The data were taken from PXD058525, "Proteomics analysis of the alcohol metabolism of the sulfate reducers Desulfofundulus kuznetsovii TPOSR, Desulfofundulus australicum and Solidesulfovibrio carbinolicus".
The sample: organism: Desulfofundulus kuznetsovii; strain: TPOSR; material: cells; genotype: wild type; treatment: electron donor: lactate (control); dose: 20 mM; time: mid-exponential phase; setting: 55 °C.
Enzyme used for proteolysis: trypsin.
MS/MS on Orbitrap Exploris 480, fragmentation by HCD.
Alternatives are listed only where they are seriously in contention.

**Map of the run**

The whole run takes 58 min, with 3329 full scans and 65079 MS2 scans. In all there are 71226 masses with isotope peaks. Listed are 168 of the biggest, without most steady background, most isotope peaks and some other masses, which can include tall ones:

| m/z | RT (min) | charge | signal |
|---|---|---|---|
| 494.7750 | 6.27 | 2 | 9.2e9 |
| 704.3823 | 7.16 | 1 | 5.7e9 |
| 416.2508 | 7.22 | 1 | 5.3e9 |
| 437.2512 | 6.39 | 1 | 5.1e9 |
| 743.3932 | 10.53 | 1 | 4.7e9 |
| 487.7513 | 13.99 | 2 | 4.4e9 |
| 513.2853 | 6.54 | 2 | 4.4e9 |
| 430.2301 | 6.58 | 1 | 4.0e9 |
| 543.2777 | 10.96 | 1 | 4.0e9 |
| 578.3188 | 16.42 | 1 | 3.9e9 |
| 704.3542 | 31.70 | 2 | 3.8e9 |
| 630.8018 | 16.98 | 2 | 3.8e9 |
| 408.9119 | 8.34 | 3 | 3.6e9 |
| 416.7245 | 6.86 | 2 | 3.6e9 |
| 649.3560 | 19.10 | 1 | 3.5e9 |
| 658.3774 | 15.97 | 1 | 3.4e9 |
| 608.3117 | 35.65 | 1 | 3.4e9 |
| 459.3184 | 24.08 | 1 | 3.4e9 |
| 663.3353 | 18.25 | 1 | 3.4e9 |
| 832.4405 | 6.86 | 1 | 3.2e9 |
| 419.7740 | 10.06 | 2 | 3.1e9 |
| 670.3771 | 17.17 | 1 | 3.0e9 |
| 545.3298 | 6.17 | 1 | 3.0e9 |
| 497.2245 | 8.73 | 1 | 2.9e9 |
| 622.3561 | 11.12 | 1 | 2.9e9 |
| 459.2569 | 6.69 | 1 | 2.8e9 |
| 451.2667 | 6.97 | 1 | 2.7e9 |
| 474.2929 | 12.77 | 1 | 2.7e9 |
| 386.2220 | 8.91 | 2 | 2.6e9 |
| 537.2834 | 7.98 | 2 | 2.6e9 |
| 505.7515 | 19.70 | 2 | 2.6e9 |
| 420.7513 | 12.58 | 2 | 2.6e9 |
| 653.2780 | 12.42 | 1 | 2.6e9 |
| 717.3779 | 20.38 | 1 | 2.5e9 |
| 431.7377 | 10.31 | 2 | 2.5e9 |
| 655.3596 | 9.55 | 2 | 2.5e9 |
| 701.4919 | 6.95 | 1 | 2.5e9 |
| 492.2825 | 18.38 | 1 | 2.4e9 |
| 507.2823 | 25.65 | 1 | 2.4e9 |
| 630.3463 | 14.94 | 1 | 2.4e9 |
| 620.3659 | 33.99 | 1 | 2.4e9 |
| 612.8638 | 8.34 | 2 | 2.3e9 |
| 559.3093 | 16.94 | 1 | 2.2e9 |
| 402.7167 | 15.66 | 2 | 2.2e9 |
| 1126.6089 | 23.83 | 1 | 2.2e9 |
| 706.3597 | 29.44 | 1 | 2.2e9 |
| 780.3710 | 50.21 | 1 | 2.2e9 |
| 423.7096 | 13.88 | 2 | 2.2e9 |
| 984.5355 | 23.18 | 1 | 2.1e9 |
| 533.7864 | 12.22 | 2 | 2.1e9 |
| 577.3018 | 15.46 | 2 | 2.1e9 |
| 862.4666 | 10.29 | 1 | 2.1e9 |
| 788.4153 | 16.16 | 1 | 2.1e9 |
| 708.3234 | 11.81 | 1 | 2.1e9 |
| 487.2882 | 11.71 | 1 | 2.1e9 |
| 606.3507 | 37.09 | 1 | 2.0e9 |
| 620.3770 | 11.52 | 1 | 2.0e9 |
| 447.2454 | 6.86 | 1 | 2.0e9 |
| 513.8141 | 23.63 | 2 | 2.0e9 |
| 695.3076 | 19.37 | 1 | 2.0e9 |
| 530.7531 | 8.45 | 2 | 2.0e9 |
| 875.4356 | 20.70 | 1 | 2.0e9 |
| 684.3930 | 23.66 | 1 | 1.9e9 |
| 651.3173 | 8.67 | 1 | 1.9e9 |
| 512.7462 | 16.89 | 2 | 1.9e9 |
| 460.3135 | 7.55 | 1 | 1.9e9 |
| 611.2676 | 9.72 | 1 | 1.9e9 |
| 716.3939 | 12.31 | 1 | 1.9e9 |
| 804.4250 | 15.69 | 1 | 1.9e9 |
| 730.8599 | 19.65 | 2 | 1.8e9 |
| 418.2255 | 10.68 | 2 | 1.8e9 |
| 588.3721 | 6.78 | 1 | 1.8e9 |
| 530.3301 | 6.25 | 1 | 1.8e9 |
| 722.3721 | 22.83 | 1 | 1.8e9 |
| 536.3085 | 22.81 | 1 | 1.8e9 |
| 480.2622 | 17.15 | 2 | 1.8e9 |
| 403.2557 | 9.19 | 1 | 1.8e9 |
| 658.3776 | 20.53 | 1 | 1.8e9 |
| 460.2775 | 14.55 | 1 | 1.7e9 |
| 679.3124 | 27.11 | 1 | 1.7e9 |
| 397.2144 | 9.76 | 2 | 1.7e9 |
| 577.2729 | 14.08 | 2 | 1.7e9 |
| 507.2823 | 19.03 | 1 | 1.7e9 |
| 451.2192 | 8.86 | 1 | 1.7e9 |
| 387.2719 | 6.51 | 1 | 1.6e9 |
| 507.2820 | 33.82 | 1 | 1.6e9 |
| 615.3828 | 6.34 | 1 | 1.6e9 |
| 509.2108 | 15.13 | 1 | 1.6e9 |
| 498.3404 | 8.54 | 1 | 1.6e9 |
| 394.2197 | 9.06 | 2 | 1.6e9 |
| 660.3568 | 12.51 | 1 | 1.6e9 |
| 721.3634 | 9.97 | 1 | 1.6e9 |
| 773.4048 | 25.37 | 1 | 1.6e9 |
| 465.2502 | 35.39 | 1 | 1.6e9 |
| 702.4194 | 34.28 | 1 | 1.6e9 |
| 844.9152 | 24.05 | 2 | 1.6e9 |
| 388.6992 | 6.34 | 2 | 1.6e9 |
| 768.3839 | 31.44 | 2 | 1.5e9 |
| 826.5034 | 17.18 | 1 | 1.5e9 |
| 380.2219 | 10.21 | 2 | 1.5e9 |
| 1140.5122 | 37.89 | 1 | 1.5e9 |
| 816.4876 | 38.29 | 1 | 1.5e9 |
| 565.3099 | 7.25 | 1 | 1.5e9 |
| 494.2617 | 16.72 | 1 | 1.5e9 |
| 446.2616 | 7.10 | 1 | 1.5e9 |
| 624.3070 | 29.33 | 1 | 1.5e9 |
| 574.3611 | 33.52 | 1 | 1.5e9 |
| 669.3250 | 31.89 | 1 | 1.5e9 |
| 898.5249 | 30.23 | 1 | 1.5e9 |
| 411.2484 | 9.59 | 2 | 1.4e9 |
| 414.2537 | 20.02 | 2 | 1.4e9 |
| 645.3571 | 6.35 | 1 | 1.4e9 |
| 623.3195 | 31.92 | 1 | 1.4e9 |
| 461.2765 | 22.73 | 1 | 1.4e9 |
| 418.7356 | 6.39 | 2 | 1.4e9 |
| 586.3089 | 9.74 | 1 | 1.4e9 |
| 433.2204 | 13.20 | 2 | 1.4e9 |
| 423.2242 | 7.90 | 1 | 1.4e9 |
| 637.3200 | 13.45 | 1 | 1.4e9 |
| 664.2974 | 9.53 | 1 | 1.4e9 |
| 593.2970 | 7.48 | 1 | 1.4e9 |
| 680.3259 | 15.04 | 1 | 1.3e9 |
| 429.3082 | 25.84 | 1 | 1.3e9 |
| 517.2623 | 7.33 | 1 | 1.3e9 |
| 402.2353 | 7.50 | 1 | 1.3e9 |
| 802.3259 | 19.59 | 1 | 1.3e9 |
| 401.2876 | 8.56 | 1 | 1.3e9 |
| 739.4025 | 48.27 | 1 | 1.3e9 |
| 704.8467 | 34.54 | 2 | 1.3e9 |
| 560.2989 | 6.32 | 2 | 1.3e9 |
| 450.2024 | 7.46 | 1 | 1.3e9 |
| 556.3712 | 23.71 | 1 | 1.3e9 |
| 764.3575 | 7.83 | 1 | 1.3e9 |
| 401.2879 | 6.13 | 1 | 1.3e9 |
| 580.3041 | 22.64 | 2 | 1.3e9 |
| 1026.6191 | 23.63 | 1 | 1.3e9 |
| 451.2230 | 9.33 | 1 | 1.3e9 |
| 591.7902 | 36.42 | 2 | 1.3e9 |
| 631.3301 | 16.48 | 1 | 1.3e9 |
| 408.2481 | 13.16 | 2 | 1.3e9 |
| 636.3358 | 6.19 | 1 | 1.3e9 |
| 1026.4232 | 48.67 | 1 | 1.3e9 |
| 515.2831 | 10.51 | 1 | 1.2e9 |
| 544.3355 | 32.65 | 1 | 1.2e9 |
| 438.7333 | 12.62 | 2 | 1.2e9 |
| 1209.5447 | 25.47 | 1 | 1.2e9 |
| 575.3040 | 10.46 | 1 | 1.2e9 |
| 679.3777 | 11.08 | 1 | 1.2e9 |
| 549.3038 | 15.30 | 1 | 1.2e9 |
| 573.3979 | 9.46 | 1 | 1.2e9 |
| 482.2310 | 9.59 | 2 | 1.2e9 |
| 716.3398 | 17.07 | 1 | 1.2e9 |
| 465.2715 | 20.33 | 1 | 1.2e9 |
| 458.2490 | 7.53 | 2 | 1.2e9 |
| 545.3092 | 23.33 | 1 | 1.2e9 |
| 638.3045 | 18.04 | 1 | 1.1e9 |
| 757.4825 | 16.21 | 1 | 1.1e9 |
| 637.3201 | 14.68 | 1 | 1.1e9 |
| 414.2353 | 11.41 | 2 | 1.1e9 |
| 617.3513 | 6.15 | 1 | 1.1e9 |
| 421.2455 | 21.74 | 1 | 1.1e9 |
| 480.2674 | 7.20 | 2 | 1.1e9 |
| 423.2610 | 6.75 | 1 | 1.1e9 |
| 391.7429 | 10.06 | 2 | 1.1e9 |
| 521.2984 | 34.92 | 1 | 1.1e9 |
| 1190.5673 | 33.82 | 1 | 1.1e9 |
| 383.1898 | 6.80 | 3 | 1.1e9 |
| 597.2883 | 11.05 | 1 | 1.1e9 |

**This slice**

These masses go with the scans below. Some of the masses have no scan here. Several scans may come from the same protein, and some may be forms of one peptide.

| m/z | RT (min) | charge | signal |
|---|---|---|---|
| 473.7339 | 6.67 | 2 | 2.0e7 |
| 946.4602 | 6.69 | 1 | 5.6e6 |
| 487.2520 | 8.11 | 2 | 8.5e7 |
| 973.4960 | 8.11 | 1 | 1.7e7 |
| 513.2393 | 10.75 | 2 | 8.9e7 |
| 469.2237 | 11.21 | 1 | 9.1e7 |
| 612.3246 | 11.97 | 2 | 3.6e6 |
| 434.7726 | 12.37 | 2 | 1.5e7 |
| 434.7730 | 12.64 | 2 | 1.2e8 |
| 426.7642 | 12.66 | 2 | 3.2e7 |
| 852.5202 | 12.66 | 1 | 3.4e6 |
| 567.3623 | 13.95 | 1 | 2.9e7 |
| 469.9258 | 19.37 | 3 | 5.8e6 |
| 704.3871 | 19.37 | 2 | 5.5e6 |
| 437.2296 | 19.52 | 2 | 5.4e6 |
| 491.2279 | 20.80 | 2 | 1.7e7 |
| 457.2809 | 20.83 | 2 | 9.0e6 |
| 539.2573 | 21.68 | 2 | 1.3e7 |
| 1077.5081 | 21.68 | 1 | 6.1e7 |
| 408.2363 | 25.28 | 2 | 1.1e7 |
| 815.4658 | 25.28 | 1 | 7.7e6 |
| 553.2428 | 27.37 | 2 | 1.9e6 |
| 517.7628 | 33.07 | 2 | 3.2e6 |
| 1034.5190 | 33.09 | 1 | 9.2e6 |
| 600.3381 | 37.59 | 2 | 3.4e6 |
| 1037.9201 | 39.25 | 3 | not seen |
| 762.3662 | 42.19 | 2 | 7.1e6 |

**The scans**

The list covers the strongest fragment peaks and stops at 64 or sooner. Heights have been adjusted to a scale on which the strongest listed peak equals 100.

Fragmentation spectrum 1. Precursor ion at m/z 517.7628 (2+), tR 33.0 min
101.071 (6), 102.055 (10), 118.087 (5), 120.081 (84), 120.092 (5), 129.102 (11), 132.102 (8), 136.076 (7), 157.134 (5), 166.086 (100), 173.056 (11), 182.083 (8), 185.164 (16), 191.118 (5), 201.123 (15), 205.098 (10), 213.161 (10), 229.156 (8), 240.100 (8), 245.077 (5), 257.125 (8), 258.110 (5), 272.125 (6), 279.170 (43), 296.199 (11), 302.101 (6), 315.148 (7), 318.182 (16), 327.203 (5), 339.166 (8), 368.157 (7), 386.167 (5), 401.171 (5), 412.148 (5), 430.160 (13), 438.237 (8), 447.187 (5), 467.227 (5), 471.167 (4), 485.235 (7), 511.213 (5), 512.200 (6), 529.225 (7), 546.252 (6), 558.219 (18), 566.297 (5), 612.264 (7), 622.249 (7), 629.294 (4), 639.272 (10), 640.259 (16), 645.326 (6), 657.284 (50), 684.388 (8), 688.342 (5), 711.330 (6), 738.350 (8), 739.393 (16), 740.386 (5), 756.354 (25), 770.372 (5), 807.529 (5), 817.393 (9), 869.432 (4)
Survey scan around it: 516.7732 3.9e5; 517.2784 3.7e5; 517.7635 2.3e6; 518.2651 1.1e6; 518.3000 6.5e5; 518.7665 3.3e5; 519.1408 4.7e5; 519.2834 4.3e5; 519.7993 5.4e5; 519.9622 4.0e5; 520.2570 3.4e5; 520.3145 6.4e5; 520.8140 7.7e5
Ions assigned: 166.086: y_1 +F | 279.170: y_2 +I | 173.056: b_2 +GD | 302.101: b_3 +E | 430.160: b_4 +Q | 558.219: b_5 +Q | 657.284: b_6 +V | 756.354: b_7 +V | 869.432: b_8 +I | 412.148: b_4-H2O | 639.272: b_6-H2O | 640.259: b_6-NH3 | 738.350: b_7-H2O | 629.294: a_6 | 185.164: internal VI-CO | 213.161: internal VI | 240.100: internal EQ-H2O | 245.077: internal DE | 257.125: internal QQ | 258.110: internal EQ | 327.203: internal QVV | 368.157: internal EQQ-H2O | 386.167: internal EQQ | 485.235: internal EQQV | 101.071: imm. Q | 102.055: imm. E | 120.081: imm. F
Best candidate: GDEQQVVIF (0.99)
Protein: Chemotaxis protein CheW (SAMN02745219_00455, A0A1M6BNE9, Desulfofundulus thermosubterraneus)

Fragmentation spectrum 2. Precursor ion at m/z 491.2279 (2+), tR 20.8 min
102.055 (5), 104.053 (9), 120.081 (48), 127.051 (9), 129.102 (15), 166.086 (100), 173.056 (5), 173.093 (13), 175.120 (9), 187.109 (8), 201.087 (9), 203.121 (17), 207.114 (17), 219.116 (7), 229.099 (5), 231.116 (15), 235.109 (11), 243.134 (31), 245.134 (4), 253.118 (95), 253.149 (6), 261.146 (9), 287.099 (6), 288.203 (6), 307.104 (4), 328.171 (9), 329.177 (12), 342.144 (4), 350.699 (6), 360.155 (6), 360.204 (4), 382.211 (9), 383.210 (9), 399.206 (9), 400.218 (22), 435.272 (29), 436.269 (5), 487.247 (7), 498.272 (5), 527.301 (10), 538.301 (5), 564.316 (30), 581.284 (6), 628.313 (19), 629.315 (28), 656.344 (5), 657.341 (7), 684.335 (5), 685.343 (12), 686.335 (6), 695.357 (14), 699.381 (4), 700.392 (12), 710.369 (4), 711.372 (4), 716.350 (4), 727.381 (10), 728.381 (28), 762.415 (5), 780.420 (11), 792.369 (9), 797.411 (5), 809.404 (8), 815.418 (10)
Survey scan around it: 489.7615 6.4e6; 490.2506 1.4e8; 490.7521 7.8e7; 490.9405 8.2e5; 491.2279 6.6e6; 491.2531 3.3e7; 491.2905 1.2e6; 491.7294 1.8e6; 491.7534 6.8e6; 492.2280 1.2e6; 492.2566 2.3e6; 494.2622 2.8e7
Ions assigned: 175.120: y_1 +R | 288.203: y_2 +L | 435.272: y_3 +F | 564.316: y_4 +E | 695.357: y_5 +M | 809.404: y_6 +N | 173.056: b_2 +GD | 287.099: b_3 +N | 792.369: y_6-NH3 | 102.055: imm. E | 104.053: imm. M | 120.081: imm. F
Best candidate: GDNMEFLR (0.99)
Protein: Chemotaxis protein CheW (SAMN02745219_00455, A0A1M6BNE9, Desulfofundulus thermosubterraneus)

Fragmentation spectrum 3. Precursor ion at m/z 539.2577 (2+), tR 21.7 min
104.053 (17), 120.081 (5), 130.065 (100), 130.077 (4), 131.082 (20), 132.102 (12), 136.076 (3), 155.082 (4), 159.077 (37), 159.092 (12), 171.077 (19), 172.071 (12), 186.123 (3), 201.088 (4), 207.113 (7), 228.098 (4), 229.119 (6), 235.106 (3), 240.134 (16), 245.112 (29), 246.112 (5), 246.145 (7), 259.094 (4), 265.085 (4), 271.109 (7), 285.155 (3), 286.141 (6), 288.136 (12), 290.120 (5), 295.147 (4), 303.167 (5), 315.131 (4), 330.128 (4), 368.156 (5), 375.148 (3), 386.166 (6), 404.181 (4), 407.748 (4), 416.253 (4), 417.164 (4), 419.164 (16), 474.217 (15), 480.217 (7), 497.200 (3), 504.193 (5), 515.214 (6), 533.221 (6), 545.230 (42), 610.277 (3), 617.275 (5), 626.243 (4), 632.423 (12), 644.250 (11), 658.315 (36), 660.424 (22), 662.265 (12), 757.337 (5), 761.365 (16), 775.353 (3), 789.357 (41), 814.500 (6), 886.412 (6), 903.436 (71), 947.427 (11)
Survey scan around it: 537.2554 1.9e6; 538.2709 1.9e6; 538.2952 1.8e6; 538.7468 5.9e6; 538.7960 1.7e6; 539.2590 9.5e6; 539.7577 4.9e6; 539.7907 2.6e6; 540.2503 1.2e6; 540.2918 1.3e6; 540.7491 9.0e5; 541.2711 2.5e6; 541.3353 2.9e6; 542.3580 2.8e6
Ions assigned: 132.102: y_1 +L | 246.145: y_2 +N | 303.167: y_3 +G | 416.253: y_4 +I | 159.077: b_2 +SA | 246.112: b_3 +S | 404.181: b_5 +SA | 533.221: b_6 +E | 662.265: b_7 +E | 775.353: b_8 +I | 229.119: y_2-NH3 | 285.155: y_3-H2O | 286.141: y_3-NH3 | 228.098: b_3-H2O | 315.131: b_4-H2O | 386.166: b_5-H2O | 515.214: b_6-H2O | 644.250: b_7-H2O | 757.337: b_8-H2O | 131.082: a_2 | 330.128: internal AEE | 417.164: internal SAEE
Best candidate: SASSAEEIGNL (0.99)
Protein: Methyl-accepting chemotaxis protein (SAMN02745219_00167, A0A1M6AJZ8, Desulfofundulus thermosubterraneus)

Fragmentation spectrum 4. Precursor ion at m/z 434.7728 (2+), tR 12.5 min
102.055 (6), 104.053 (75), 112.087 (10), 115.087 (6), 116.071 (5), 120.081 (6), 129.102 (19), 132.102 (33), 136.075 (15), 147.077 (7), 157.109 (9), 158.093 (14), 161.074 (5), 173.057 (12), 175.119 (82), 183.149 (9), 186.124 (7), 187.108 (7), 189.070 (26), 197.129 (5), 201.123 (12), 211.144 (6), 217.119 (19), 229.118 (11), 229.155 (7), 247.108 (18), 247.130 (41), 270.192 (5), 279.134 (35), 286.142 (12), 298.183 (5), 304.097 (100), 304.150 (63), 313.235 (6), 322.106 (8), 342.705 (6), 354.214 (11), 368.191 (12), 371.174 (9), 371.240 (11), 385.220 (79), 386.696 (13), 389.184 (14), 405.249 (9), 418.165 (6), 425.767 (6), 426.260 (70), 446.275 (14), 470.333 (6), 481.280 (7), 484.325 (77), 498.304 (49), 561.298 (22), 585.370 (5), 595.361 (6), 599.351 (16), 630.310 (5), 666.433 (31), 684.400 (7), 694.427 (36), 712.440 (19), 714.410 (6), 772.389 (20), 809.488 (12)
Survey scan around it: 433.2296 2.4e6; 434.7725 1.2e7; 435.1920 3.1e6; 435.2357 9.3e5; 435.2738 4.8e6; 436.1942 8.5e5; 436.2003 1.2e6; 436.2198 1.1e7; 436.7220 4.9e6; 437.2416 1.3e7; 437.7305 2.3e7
Ions assigned: 175.119: y_1 +R | 371.240: y_3 +PV | 484.325: y_4 +L | 599.351: y_5 +D | 712.440: y_6 +L | 270.192: b_2 +RL | 385.220: b_3 +D | 498.304: b_4 +L | 595.361: b_5 +P | 298.183: b_5++ | 694.427: b_6 +V | 157.109: y_1-H2O | 158.093: y_1-NH3 | 354.214: y_3-NH3 | 368.191: b_3-NH3 | 481.280: b_4-NH3 | 666.433: a_6 | 425.767: precursor-H2O++ | 426.260: precursor-NH3++ | 112.087: imm. R-NH3
Best candidate: RLDLPVR (0.95)
Protein: Chemotaxis protein CheW (SAMN02745219_00455, A0A1M6BNE9, Desulfofundulus thermosubterraneus)

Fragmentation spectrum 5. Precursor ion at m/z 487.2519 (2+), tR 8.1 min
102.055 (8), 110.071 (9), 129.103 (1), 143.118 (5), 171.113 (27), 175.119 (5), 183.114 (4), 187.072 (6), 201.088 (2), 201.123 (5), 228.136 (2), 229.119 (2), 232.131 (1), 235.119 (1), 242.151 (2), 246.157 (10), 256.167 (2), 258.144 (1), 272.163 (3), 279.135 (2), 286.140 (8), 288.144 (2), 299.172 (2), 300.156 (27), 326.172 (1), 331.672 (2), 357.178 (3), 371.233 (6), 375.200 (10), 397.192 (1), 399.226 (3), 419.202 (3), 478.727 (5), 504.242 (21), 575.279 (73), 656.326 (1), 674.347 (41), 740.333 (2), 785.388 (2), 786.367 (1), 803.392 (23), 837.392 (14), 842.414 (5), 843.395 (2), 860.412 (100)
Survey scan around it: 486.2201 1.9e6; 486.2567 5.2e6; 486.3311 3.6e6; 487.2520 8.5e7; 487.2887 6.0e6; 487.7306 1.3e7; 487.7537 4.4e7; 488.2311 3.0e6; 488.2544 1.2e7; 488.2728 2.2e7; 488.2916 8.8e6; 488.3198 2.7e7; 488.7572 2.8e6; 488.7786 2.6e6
Ions assigned: 175.119: y_1 +R | 246.157: y_2 +A | 375.200: y_3 +E | 504.242: y_4 +E | 575.279: y_5 +A | 288.144: y_5++ | 674.347: y_6 +V | 803.392: y_7 +E | 860.412: y_8 +G | 171.113: b_2 +IG | 300.156: b_3 +E | 399.226: b_4 +V | 279.135: y_5-H2O++ | 785.388: y_7-H2O | 786.367: y_7-NH3 | 143.118: a_2 | 272.163: a_3 | 187.072: internal GE | 201.088: internal AE | 201.123: internal EV-CO | 229.119: internal EV | 286.140: internal GEV | 357.178: internal GEVA | 102.055: imm. E
Best candidate: IGEVAEEAR (0.99)
Protein: Methyl-accepting chemotaxis protein (SAMN02745219_00167, A0A1M6AJZ8, Desulfofundulus thermosubterraneus)

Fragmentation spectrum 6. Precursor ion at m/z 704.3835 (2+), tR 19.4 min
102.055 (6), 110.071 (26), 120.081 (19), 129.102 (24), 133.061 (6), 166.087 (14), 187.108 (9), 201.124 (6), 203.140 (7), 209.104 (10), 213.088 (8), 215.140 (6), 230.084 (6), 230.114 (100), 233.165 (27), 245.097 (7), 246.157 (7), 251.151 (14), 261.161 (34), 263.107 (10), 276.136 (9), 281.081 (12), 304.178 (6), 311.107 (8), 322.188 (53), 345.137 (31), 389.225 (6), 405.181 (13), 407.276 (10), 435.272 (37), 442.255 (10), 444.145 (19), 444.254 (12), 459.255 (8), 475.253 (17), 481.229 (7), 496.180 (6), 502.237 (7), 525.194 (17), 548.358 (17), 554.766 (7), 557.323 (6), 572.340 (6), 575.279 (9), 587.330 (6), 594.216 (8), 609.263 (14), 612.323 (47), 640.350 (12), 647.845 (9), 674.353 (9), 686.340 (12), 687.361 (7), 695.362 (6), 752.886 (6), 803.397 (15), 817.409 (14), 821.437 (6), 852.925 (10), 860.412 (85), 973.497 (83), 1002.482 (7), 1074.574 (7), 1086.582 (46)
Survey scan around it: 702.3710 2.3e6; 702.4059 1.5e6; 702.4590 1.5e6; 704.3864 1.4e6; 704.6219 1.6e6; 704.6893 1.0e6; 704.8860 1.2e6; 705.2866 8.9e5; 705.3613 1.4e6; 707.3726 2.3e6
Relative to scan 5, the neutral mass is about 434.26 Da heavier. Recurring here: that scan's y_2, y_5, y_6, y_7 and y_8.
Ions assigned: 246.157: y_2 +AR | 575.279: y_5 +AEE | 674.353: y_6 +V | 803.397: y_7 +E | 860.412: y_8 +G | 973.497: y_9 +I | 1086.582: y_10 +L | 612.323: y_11++ +H | 647.845: y_12++ +A | 322.188: b_3 +LAH | 435.272: b_4 +L | 548.358: b_5 +I | 304.178: b_3-H2O | 407.276: a_4 | 209.104: internal AH | 251.151: internal HL | 102.055: imm. E | 110.071: imm. H
Best candidate: LAHLIGEVAEEAR (0.99)
Protein: Methyl-accepting chemotaxis protein (SAMN02745219_00167, A0A1M6AJZ8, Desulfofundulus thermosubterraneus)

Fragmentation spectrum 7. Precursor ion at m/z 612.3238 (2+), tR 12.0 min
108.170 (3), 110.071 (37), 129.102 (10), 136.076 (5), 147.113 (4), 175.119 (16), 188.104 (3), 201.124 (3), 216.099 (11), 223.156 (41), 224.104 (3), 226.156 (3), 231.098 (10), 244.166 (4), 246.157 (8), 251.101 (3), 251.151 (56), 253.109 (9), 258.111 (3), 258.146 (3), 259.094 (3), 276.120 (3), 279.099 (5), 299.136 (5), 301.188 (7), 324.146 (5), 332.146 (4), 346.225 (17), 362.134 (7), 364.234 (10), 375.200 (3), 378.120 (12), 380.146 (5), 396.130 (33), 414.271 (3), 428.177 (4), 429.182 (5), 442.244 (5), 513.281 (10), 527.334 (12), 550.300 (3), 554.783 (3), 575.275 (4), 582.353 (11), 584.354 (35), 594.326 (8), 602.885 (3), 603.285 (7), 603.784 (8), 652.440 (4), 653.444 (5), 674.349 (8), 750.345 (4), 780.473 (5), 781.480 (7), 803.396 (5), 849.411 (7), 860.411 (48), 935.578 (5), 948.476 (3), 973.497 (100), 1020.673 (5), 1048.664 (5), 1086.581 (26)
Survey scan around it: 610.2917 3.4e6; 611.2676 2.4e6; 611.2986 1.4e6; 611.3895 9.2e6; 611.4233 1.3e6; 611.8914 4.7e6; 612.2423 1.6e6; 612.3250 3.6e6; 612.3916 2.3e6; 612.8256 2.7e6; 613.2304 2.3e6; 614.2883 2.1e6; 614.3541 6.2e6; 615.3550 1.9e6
Compared with scan 6, the neutral mass is about 184.12 Da lighter. Shared peaks include scan 6's y_2, y_5, y_6, y_7, y_8, y_9 and y_10. Shifted by that mass: scan 6's b_4 to 251.151 (b_2 here), b_5 to 364.234 (b_3 here).
Ions assigned: 175.119: y_1 +R | 246.157: y_2 +A | 375.200: y_3 +E | 575.275: y_5 +AE | 674.349: y_6 +V | 803.396: y_7 +E | 860.411: y_8 +G | 973.497: y_9 +I | 1086.581: y_10 +L | 251.151: b_2 +HL | 364.234: b_3 +I | 550.300: b_5 +GE | 346.225: b_3-H2O | 223.156: a_2 | 231.098: internal EE-CO | 259.094: internal EE | 110.071: imm. H
Best candidate: HLIGEVAEEAR (0.99)
Protein: Methyl-accepting chemotaxis protein (SAMN02745219_00167, A0A1M6AJZ8, Desulfofundulus thermosubterraneus)

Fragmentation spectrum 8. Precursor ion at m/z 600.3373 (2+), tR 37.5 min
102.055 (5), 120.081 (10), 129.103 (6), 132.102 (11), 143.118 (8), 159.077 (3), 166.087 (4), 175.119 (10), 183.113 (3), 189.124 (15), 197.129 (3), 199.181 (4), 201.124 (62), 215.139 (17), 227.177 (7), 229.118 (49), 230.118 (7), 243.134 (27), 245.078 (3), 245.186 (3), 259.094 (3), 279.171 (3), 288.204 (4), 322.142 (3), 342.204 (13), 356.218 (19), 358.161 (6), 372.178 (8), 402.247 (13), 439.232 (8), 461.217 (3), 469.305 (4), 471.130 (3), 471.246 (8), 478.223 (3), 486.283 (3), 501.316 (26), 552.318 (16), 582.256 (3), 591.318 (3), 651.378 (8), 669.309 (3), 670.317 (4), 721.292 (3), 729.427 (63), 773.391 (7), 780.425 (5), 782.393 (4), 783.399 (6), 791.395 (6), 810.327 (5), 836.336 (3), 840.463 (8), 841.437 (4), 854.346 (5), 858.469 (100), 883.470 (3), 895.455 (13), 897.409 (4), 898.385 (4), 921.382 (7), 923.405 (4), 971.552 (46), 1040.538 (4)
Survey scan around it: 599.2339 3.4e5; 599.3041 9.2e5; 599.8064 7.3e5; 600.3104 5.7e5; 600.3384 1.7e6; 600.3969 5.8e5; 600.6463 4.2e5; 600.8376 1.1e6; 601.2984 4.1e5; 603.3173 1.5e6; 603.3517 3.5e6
Ions assigned: 175.119: y_1 +R | 288.204: y_2 +I | 402.247: y_3 +N | 501.316: y_4 +V | 729.427: y_6 +EV | 858.469: y_7 +E | 971.552: y_8 +I | 486.283: y_8++ | 229.118: b_2 +DI | 342.204: b_3 +I | 471.246: b_4 +E | 840.463: y_7-H2O | 841.437: y_7-NH3 | 201.124: a_2 | 199.181: internal II-CO | 215.139: internal IE-CO | 227.177: internal II | 243.134: internal IE | 259.094: internal EE | 356.218: internal IIE | 358.161: internal EEV | 372.178: internal IEE | 102.055: imm. E
Best candidate: DIIEEVVNIR (0.99)
Protein: tRNA modification GTPase MnmE (mnmE, A0A1M6D2D5, Desulfofundulus thermosubterraneus)

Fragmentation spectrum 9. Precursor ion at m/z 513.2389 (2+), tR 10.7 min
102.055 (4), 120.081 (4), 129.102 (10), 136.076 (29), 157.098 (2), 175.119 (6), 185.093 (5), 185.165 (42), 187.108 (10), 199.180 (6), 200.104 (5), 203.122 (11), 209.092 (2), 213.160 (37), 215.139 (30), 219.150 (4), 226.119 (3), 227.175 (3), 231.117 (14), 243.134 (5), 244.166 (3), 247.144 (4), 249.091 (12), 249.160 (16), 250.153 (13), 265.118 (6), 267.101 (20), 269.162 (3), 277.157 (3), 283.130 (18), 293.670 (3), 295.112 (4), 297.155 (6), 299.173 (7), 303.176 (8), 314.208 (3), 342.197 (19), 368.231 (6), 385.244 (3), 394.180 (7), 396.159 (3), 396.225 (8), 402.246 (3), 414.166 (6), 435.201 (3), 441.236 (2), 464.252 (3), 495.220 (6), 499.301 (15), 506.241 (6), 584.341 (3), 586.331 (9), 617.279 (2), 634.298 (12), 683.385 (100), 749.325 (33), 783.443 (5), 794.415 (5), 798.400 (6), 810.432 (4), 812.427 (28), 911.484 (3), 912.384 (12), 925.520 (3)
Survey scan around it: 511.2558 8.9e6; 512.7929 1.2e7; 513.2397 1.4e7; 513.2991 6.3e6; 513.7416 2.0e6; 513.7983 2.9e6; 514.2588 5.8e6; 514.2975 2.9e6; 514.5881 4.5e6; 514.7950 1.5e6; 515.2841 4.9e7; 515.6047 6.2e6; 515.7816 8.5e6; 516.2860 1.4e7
Ions assigned: 175.119: y_1 +R | 435.201: y_3 +ME | 506.241: y_4 +A | 634.298: y_5 +Q | 749.325: y_6 +D | 912.384: y_7 +Y | 277.157: b_2 +LY | 617.279: y_5-NH3 | 249.160: a_2 | 102.055: imm. E | 136.076: imm. Y
Best candidate: LYDQAMER (0.99)
Protein: UPF0182 protein SAMN02745219_00897 (SAMN02745219_00897, A0A1M6DFG6, Desulfofundulus thermosubterraneus)

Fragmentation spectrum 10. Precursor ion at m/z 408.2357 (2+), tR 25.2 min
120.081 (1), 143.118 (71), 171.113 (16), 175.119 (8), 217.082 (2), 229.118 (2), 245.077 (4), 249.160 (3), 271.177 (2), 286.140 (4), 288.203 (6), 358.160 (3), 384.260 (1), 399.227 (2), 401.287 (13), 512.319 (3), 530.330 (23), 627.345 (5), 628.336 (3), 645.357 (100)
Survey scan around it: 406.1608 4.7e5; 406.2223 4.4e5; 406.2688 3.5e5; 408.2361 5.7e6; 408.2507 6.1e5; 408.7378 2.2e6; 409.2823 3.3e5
Ions assigned: 175.119: y_1 +R | 288.203: y_2 +L | 401.287: y_3 +L | 530.330: y_4 +E | 645.357: y_5 +D | 171.113: b_2 +GL | 286.140: b_3 +D | 271.177: y_2-NH3 | 384.260: y_3-NH3 | 512.319: y_4-H2O | 627.345: y_5-H2O | 628.336: y_5-NH3 | 143.118: a_2 | 399.227: precursor-H2O++ | 217.082: internal DE-CO | 229.118: internal LD | 245.077: internal DE | 358.160: internal LDE
Best candidate: GLDELLR (0.90)
Protein: Selenocysteine-specific elongation factor (SAMN02745219_02517, A0A1M6J5V9, Desulfofundulus thermosubterraneus)

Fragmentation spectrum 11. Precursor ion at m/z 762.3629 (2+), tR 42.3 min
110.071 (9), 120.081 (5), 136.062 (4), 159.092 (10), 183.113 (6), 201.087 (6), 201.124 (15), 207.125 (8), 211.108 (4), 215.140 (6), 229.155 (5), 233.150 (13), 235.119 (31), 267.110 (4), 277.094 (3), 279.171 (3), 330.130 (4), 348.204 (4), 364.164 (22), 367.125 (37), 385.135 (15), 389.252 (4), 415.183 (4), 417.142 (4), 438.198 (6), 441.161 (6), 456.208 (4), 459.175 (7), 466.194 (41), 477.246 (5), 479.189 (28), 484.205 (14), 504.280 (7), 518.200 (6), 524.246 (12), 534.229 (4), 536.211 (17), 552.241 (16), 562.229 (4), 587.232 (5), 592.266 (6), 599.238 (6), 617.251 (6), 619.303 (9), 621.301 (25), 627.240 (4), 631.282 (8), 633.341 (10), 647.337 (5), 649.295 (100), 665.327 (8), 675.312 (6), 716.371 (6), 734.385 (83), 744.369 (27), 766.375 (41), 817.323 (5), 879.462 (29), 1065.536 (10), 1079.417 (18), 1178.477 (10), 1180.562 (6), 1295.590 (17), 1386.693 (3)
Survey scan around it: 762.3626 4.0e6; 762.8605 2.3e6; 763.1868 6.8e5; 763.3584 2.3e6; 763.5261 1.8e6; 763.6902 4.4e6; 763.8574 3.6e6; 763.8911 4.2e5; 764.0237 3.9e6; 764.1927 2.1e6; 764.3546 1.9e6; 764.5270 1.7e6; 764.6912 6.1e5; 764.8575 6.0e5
Ions assigned: 389.252: y_3 +ITR | 504.280: y_4 +D | 619.303: y_5 +D | 766.375: y_6 +F | 879.462: y_7 +I | 1065.536: y_8 +W | 1180.562: y_9 +D | 1295.590: y_10 +D | 459.175: b_4 | 211.108: b_2-H2O | 441.161: b_4-H2O | 627.240: b_5-H2O | 201.124: a_2 | 330.130: internal VDD | 417.142: internal DDW | 120.081: imm. F | 159.092: imm. W
Best candidate: EVDDWIFDDITR (0.90)
Protein: Cobaltochelatase CobN subunit (SAMN02745219_01178, A0A1M6EFF2, Desulfofundulus thermosubterraneus)

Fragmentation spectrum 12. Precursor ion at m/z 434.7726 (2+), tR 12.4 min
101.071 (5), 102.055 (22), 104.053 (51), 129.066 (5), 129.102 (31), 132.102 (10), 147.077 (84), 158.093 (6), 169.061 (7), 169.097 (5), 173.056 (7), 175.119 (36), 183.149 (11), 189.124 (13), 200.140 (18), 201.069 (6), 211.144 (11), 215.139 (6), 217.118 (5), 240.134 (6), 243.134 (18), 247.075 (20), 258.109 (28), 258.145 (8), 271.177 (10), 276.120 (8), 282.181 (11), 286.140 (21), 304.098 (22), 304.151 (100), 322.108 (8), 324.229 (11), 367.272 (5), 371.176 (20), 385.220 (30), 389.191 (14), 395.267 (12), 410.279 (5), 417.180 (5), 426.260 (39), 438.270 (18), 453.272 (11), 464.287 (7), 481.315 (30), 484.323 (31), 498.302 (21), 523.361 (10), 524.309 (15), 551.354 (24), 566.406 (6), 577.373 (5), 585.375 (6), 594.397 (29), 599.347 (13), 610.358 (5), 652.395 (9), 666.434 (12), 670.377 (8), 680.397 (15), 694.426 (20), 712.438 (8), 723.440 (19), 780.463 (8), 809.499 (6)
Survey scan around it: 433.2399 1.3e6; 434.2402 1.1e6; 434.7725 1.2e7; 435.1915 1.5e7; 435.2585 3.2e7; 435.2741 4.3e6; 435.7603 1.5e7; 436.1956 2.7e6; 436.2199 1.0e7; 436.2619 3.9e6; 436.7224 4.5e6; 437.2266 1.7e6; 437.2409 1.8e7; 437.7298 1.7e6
Same precursor as scan 4 and at about the same time. Recurring here: scan 4's b_3, b_4, b_6, y_1, y_4, y_5 and y_6.
Ions assigned: 175.119: y_1 +R | 484.323: y_4 +LPV | 599.347: y_5 +D | 712.438: y_6 +L | 385.220: b_3 +RLD | 498.302: b_4 +L | 694.426: b_6 +PV | 158.093: y_1-NH3 | 666.434: a_6 | 426.260: precursor-NH3++
Best candidate: RLDLPVR (0.80)
Protein: Chemotaxis protein CheW (SAMN02745219_00455, A0A1M6BNE9, Desulfofundulus thermosubterraneus), if the peptide is right

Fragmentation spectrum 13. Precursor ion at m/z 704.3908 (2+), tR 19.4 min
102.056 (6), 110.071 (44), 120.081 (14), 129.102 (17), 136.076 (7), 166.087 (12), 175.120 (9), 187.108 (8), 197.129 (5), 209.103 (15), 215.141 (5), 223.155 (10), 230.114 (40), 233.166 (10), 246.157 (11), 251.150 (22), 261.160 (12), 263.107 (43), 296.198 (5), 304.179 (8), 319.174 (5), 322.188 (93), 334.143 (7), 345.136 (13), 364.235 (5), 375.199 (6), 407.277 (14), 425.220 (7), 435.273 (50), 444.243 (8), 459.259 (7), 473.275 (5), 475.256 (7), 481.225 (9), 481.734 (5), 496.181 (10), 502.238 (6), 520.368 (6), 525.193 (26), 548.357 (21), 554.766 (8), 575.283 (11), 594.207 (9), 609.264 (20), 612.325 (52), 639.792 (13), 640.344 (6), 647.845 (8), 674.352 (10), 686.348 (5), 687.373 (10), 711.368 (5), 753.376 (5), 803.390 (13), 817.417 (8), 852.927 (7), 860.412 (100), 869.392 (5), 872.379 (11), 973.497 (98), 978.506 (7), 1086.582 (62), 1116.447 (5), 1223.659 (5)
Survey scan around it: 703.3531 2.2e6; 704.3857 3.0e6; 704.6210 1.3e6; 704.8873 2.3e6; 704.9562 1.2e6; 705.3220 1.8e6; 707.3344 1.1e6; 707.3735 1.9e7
The same precursor as scan 6 and at about the same time. Shared peaks include that scan's y_5, y_6, y_7, y_8, y_9, y_10, y_11++ and y_12++.
Ions assigned: 175.120: y_1 +R | 246.157: y_2 +A | 375.199: y_3 +E | 575.283: y_5 +AE | 674.352: y_6 +V | 803.390: y_7 +E | 860.412: y_8 +G | 973.497: y_9 +I | 1086.582: y_10 +L | 612.325: y_11++ +H | 647.845: y_12++ +A | 322.188: b_3 +LAH | 435.273: b_4 +L | 548.357: b_5 +I | 304.179: b_3-H2O | 407.277: a_4 | 209.103: internal AH | 223.155: internal HL-CO | 251.150: internal HL | 364.235: internal HLI | 102.056: imm. E | 110.071: imm. H
Best candidate: LAHLIGEVAEEAR (0.90)
Protein: Methyl-accepting chemotaxis protein (SAMN02745219_00167, A0A1M6AJZ8, Desulfofundulus thermosubterraneus)

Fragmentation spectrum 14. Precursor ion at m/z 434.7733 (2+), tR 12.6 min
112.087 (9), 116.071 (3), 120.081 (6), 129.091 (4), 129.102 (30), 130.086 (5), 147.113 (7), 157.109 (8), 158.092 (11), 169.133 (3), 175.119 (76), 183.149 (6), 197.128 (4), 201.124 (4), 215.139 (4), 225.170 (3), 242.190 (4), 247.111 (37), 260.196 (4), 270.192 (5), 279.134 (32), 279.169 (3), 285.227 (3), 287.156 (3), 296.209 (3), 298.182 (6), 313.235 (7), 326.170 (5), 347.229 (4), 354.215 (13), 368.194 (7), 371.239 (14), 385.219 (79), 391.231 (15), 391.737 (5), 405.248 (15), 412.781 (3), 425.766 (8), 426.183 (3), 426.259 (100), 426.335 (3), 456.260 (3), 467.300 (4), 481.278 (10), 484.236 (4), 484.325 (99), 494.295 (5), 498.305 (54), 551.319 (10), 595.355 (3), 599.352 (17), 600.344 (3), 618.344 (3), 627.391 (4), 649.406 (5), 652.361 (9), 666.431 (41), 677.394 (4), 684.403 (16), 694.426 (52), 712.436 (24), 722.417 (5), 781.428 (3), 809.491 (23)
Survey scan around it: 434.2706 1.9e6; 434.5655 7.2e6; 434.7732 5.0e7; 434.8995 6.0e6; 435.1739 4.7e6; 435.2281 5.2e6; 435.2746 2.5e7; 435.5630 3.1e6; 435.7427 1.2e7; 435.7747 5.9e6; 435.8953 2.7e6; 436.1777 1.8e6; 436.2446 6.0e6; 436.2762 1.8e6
Same precursor as scan 4 and at about the same time. The peaks in common include that scan's b_5, b_5++, b_6, y_1, y_3, y_4, y_5 and y_6.
Ions assigned: 175.119: y_1 +R | 371.239: y_3 +PV | 484.325: y_4 +L | 599.352: y_5 +D | 712.436: y_6 +L | 270.192: b_2 +RL | 385.219: b_3 +D | 498.305: b_4 +L | 595.355: b_5 +P | 298.182: b_5++ | 694.426: b_6 +V | 157.109: y_1-H2O | 158.092: y_1-NH3 | 354.215: y_3-NH3 | 467.300: y_4-NH3 | 368.194: b_3-NH3 | 481.278: b_4-NH3 | 677.394: b_6-NH3 | 666.431: a_6 | 425.766: precursor-H2O++ | 426.259: precursor-NH3++ | 169.133: internal PV-CO | 197.128: internal PV | 326.170: internal DLP | 112.087: imm. R-NH3
Best candidate: RLDLPVR (0.95)
Protein: Chemotaxis protein CheW (SAMN02745219_00455, A0A1M6BNE9, Desulfofundulus thermosubterraneus)

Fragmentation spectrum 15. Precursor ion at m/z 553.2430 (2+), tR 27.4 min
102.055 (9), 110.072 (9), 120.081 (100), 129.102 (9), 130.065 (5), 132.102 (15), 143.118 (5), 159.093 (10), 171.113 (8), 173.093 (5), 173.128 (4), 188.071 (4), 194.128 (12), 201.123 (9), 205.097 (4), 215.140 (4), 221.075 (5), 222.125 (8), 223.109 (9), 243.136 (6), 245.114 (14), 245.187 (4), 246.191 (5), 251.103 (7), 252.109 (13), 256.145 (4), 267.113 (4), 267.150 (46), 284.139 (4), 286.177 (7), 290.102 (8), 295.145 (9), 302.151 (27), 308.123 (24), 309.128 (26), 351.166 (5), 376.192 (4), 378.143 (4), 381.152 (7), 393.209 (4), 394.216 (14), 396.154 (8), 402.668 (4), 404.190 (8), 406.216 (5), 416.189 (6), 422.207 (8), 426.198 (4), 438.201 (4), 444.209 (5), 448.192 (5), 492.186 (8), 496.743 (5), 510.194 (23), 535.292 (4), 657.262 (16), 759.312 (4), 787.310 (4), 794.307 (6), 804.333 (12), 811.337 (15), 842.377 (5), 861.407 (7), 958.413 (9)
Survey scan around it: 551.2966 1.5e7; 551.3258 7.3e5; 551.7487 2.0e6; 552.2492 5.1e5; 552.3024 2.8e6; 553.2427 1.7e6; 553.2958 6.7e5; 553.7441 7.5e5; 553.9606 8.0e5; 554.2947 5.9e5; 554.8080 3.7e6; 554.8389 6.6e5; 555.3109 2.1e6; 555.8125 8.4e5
Ions assigned: 205.097: y_1 +W | 302.151: y_2 +P | 416.189: y_3 +N | 811.337: y_6 +EEH | 958.413: y_7 +F | 295.145: b_2 +FF | 804.333: b_6 | 402.668: b_6++ | 284.139: y_2-H2O | 794.307: y_6-NH3 | 787.310: b_6-NH3 | 267.150: a_2 | 378.143: internal EEH-H2O | 381.152: internal EHN | 396.154: internal EEH | 510.194: internal EEHN | 102.055: imm. E | 110.072: imm. H | 120.081: imm. F | 159.093: imm. W
Best candidate: FFEEHNPW (0.98)
Protein: Cobaltochelatase CobN subunit (SAMN02745219_01178, A0A1M6EFF2, Desulfofundulus thermosubterraneus)

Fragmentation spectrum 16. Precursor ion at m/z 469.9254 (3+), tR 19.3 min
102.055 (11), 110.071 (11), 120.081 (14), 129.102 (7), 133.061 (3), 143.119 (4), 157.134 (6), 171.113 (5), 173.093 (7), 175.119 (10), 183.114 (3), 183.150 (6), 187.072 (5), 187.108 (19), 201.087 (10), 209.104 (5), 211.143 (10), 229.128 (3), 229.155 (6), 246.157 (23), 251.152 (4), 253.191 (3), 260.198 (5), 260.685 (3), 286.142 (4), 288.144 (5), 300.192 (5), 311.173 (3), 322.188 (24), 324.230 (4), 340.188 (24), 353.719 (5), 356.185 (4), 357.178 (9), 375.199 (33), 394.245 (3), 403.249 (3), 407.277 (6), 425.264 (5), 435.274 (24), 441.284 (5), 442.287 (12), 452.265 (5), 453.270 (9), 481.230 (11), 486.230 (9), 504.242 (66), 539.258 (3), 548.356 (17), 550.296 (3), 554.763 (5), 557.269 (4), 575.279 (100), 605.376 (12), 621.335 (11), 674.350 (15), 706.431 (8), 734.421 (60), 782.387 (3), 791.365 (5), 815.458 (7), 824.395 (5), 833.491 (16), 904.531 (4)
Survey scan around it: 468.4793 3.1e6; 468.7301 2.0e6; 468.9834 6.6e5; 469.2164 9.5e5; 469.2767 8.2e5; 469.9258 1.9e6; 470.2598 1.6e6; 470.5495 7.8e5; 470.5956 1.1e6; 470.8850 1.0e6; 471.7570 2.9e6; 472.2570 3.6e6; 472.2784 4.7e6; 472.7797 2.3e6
Same neutral mass as scan 6, at another charge and at about the same time. Recurring here: scan 6's b_3, b_4, b_5, y_2, y_5 and y_6.
Ions assigned: 175.119: y_1 +R | 246.157: y_2 +A | 375.199: y_3 +E | 504.242: y_4 +E | 575.279: y_5 +A | 288.144: y_5++ | 674.350: y_6 +V | 322.188: b_3 +LAH | 435.274: b_4 +L | 548.356: b_5 +I | 605.376: b_6 +G | 734.421: b_7 +E | 833.491: b_8 +V | 904.531: b_9 +A | 229.128: y_2-NH3 | 486.230: y_4-H2O | 557.269: y_5-H2O | 157.134: a_2 | 407.277: a_4 | 143.119: internal IG-CO | 171.113: internal IG | 173.093: internal AE-CO | 187.072: internal GE | 201.087: internal AE | 209.104: internal AH | 251.152: internal HL | 286.142: internal GEV | 357.178: internal GEVA | 102.055: imm. E | 110.071: imm. H
Best candidate: LAHLIGEVAEEAR (0.99)
Protein: Methyl-accepting chemotaxis protein (SAMN02745219_00167, A0A1M6AJZ8, Desulfofundulus thermosubterraneus)

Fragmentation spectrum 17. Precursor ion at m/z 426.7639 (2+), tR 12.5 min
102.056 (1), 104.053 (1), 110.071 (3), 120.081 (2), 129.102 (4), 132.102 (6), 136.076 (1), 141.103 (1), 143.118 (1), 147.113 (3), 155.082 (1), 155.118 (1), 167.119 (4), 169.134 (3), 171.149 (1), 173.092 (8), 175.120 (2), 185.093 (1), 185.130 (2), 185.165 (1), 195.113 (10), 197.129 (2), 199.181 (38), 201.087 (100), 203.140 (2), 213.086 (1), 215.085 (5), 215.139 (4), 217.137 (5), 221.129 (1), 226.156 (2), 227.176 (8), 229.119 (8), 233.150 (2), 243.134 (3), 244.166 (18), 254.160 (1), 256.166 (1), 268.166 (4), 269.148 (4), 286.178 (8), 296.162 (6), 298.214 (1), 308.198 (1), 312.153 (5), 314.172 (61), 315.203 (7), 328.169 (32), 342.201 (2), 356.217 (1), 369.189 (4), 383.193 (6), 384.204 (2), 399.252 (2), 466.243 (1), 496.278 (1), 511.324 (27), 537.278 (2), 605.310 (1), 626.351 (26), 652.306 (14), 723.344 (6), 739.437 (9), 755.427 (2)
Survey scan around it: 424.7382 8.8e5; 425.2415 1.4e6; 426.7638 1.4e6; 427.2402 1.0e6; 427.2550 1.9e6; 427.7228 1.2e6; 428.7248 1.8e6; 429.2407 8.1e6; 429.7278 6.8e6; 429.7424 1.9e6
Ions assigned: 147.113: y_1 +K | 244.166: y_2 +P | 315.203: y_3 +A | 511.324: y_5 +PV | 256.166: y_5++ | 626.351: y_6 +D | 739.437: y_7 +I | 227.176: b_2 +II | 342.201: b_3 +D | 129.102: y_1-H2O | 226.156: y_2-H2O | 199.181: a_2 | 268.166: internal PVA | 312.153: internal DPV | 383.193: internal DPVA
Best candidate: IIDPVAPK (0.95)
Protein: Selenocysteine-specific elongation factor (SAMN02745219_02517, A0A1M6J5V9, Desulfofundulus thermosubterraneus)

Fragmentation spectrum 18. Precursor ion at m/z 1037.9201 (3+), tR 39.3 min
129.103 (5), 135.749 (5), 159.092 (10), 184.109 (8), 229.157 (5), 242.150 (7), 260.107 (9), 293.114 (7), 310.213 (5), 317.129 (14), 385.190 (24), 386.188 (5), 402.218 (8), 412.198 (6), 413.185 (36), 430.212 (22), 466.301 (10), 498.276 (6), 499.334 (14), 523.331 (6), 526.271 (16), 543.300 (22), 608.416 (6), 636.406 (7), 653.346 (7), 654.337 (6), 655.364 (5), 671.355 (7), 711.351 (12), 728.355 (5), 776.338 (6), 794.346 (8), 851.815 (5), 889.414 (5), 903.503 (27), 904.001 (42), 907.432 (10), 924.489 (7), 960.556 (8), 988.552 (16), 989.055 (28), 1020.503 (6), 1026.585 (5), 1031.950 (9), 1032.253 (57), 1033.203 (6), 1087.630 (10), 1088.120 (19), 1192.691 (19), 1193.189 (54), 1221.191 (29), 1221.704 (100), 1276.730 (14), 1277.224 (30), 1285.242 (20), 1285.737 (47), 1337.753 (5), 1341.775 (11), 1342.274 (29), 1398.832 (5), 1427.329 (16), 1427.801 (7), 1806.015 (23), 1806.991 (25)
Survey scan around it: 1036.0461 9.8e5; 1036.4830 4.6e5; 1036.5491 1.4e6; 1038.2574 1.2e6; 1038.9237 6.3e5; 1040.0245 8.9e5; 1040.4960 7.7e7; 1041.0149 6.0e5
Ions assigned: 499.334: y_4 | 924.489: y_7 +YFD | 1806.015: y_16 | 903.503: y_16++ | 988.552: y_18++ +GI | 1087.630: y_20++ +VV | 1192.691: y_22++ +PI | 1221.191: y_23++ +G | 1285.242: y_24++ +Q | 1341.775: y_25++ +L | 260.107: b_2 +QM | 317.129: b_3 +G | 430.212: b_4 +L | 543.300: b_5 +L | 671.355: b_6 +Q | 129.103: y_1-H2O | 229.157: y_2-NH3 | 1276.730: y_24-NH3++ | 412.198: b_4-H2O | 413.185: b_4-NH3 | 526.271: b_5-NH3 | 653.346: b_6-H2O | 654.337: b_6-NH3 | 711.351: b_7-NH3 | 402.218: a_4 | 1032.253: precursor-NH3+++ | 242.150: internal LQ | 310.213: internal PIV | 466.301: internal PIVVG | 904.001: y_16++ isotope | 989.055: y_18++ isotope | 1193.189: y_22++ isotope | 1277.224: y_24-NH3++ isotope | 1285.737: y_24++ isotope | 1342.274: y_25++ isotope
Best candidate: QMGLLQGPIVVGIPISATGKNIYFDRPVK (0.90)
Protein: Uncharacterized protein, contains ferredoxin domain (SAMN02745219_01336, A0A1M6EZB4, Desulfofundulus thermosubterraneus)

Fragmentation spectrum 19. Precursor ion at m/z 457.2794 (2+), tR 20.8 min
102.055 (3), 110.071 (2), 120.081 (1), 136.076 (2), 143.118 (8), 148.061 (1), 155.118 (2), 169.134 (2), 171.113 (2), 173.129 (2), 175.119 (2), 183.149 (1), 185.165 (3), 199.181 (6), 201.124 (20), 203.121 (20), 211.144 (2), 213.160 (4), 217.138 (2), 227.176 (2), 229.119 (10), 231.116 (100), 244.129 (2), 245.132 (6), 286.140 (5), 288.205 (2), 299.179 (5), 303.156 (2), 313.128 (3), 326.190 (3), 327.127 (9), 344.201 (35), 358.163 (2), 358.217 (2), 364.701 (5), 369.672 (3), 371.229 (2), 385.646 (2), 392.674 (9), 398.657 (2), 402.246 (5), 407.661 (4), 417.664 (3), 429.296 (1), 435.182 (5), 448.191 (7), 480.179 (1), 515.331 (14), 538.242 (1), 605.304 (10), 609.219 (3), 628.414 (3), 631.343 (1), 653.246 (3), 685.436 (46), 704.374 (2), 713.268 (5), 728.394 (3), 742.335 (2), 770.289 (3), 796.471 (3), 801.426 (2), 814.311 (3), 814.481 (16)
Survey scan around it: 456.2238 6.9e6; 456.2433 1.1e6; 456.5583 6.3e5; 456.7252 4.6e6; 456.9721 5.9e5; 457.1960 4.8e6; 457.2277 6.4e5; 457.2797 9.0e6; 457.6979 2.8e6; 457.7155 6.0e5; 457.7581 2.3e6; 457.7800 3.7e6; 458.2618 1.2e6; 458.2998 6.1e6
Ions assigned: 175.119: y_1 +R | 288.205: y_2 +L | 402.246: y_3 +N | 515.331: y_4 +I | 628.414: y_5 +I | 685.436: y_6 +G | 814.481: y_7 +E | 229.119: b_2 +VE | 286.140: b_3 +G | 796.471: y_7-H2O | 201.124: a_2 | 102.055: imm. E
Best candidate: VEGIINLR (0.99)
Protein: Chemotaxis protein CheW (SAMN02745219_00455, A0A1M6BNE9, Desulfofundulus thermosubterraneus)

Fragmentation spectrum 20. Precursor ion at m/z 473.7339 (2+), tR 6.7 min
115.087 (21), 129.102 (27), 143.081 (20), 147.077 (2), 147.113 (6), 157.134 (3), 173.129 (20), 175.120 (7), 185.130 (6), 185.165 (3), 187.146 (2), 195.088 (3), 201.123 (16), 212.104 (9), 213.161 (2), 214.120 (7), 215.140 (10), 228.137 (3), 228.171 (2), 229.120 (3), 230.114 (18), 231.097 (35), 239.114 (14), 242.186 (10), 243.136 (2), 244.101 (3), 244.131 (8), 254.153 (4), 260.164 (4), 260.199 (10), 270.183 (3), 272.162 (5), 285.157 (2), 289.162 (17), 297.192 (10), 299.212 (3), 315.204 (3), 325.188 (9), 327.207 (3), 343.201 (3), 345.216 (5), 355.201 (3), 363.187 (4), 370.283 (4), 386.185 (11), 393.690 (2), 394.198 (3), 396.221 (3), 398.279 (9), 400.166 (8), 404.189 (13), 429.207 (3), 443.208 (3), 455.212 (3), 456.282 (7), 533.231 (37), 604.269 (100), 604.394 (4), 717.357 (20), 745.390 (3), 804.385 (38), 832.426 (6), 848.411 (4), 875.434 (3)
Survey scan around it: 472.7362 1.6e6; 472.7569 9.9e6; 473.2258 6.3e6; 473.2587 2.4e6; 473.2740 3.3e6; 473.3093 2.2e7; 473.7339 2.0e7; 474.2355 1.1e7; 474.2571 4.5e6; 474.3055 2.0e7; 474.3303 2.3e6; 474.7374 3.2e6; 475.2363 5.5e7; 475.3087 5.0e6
Ions assigned: 175.120: y_1 +R | 289.162: y_3 +GG | 404.189: y_4 +D | 533.231: y_5 +E | 604.269: y_6 +A | 717.357: y_7 +L | 804.385: y_8 +S | 143.081: b_2 +AA | 230.114: b_3 +S | 343.201: b_4 +L | 393.690: y_8-H2O++ | 429.207: y_9-H2O++ | 212.104: b_3-H2O | 325.188: b_4-H2O | 396.221: b_5-H2O | 115.087: a_2 | 315.204: a_4 | 157.134: internal LA-CO | 173.129: internal SL-CO | 185.130: internal LA | 201.123: internal SL | 272.162: internal ASL
Best candidate: AASLAEDGGR (0.99)
Protein: Methyl-accepting chemotaxis protein (SAMN02745219_00167, A0A1M6AJZ8, Desulfofundulus thermosubterraneus)

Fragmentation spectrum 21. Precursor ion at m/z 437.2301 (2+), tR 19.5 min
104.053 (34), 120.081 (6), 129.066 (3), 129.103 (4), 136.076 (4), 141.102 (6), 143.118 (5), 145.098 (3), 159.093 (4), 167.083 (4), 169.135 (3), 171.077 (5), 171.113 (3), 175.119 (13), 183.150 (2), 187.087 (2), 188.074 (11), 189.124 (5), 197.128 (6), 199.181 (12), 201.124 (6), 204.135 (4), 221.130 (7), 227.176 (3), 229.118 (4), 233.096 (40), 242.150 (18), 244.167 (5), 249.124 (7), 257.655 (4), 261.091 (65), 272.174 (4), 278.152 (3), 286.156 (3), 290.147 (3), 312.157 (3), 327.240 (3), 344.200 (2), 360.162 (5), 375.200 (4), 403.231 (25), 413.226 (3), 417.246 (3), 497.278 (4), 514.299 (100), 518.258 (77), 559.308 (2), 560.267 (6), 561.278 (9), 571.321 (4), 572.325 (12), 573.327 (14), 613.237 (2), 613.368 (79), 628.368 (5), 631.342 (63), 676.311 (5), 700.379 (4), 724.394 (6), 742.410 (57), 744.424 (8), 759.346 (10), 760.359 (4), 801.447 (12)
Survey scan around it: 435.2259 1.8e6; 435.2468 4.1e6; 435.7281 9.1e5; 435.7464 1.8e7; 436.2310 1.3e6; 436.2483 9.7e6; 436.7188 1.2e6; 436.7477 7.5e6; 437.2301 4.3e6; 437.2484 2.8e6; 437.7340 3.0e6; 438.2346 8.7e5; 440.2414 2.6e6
Ions assigned: 175.119: y_1 +R | 514.299: y_4 +LPE | 257.655: y_4++ | 613.368: y_5 +V | 742.410: y_6 +E | 261.091: b_2 +ME | 360.162: b_3 +V | 497.278: y_4-NH3 | 724.394: y_6-H2O | 233.096: a_2 | 201.124: internal EV-CO | 229.118: internal EV | 104.053: imm. M
Best candidate: MEVLPER (0.35)
Protein: histidine kinase (SAMN02745219_00125, A0A1M6AF77, Desulfofundulus thermosubterraneus), if the peptide is right

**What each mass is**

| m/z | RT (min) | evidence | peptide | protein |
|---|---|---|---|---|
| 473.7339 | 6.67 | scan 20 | AASLAEDGGR | Methyl-accepting chemotaxis protein (A0A1M6AJZ8) |
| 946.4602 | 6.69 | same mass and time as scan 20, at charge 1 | AASLAEDGGR | Methyl-accepting chemotaxis protein (A0A1M6AJZ8) |
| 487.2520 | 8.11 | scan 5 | IGEVAEEAR | Methyl-accepting chemotaxis protein (A0A1M6AJZ8) |
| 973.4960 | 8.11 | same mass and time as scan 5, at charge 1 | IGEVAEEAR | Methyl-accepting chemotaxis protein (A0A1M6AJZ8) |
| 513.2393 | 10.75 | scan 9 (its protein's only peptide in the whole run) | LYDQAMER | UPF0182 protein SAMN02745219_00897 (A0A1M6DFG6) (rests on one peptide) |
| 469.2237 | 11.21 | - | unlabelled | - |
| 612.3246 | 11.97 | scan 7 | HLIGEVAEEAR | Methyl-accepting chemotaxis protein (A0A1M6AJZ8) |
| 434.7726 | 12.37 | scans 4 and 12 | RLDLPVR | Chemotaxis protein CheW (A0A1M6BNE9) |
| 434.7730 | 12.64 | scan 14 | RLDLPVR | Chemotaxis protein CheW (A0A1M6BNE9) |
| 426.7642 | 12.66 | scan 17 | IIDPVAPK | Selenocysteine-specific elongation factor (A0A1M6J5V9) |
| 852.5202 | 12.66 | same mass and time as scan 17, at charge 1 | IIDPVAPK | Selenocysteine-specific elongation factor (A0A1M6J5V9) |
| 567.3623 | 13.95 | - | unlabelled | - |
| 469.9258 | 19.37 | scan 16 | LAHLIGEVAEEAR | Methyl-accepting chemotaxis protein (A0A1M6AJZ8) |
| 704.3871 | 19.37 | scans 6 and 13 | LAHLIGEVAEEAR | Methyl-accepting chemotaxis protein (A0A1M6AJZ8) |
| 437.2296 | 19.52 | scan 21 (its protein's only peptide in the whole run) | MEVLPER (only a guess) | histidine kinase (A0A1M6AF77), if the peptide is right (rests on one peptide) |
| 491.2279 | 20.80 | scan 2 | GDNMEFLR | Chemotaxis protein CheW (A0A1M6BNE9) |
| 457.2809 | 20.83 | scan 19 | VEGIINLR | Chemotaxis protein CheW (A0A1M6BNE9) |
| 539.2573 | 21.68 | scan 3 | SASSAEEIGNL | Methyl-accepting chemotaxis protein (A0A1M6AJZ8) |
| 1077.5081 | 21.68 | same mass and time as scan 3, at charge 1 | SASSAEEIGNL | Methyl-accepting chemotaxis protein (A0A1M6AJZ8) |
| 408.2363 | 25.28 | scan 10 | GLDELLR | Selenocysteine-specific elongation factor (A0A1M6J5V9) |
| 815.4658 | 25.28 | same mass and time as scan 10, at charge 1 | GLDELLR | Selenocysteine-specific elongation factor (A0A1M6J5V9) |
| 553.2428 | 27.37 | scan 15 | FFEEHNPW | Cobaltochelatase CobN subunit (A0A1M6EFF2) |
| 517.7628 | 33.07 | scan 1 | GDEQQVVIF | Chemotaxis protein CheW (A0A1M6BNE9) |
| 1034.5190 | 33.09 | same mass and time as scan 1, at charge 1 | GDEQQVVIF | Chemotaxis protein CheW (A0A1M6BNE9) |
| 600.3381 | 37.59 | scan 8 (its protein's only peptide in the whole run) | DIIEEVVNIR | mnmE (rests on one peptide) |
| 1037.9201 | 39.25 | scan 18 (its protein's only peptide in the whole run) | QMGLLQGPIVVGIPISATGKNIYFDRPVK | Uncharacterized protein, contains ferredoxin domain (A0A1M6EZB4) (rests on one peptide) |
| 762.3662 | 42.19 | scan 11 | EVDDWIFDDITR | Cobaltochelatase CobN subunit (A0A1M6EFF2) |

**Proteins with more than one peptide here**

- Scans 1, 2, 4, 14 and 19: 4 peptides of Chemotaxis protein CheW (SAMN02745219_00455, A0A1M6BNE9, Desulfofundulus thermosubterraneus). These scans cover residues 2-10, 43-50, 62-68 and 111-118 of its 137 residues. Scan 12 may belong here too.
- Scans 3, 5, 6, 7, 13, 16 and 20: 5 peptides of Methyl-accepting chemotaxis protein (SAMN02745219_00167, A0A1M6AJZ8, Desulfofundulus thermosubterraneus). These scans cover residues 21-33, 84-93 and 175-185 of its 289 residues.
- Scans 10 and 17: 2 peptides of Selenocysteine-specific elongation factor (SAMN02745219_02517, A0A1M6J5V9, Desulfofundulus thermosubterraneus). These scans cover residues 156-162 and 352-359 of its 642 residues.
- Scans 11 and 15: 2 peptides of Cobaltochelatase CobN subunit (SAMN02745219_01178, A0A1M6EFF2, Desulfofundulus thermosubterraneus). These scans cover residues 1189-1200 and 1211-1218 of its 1297 residues.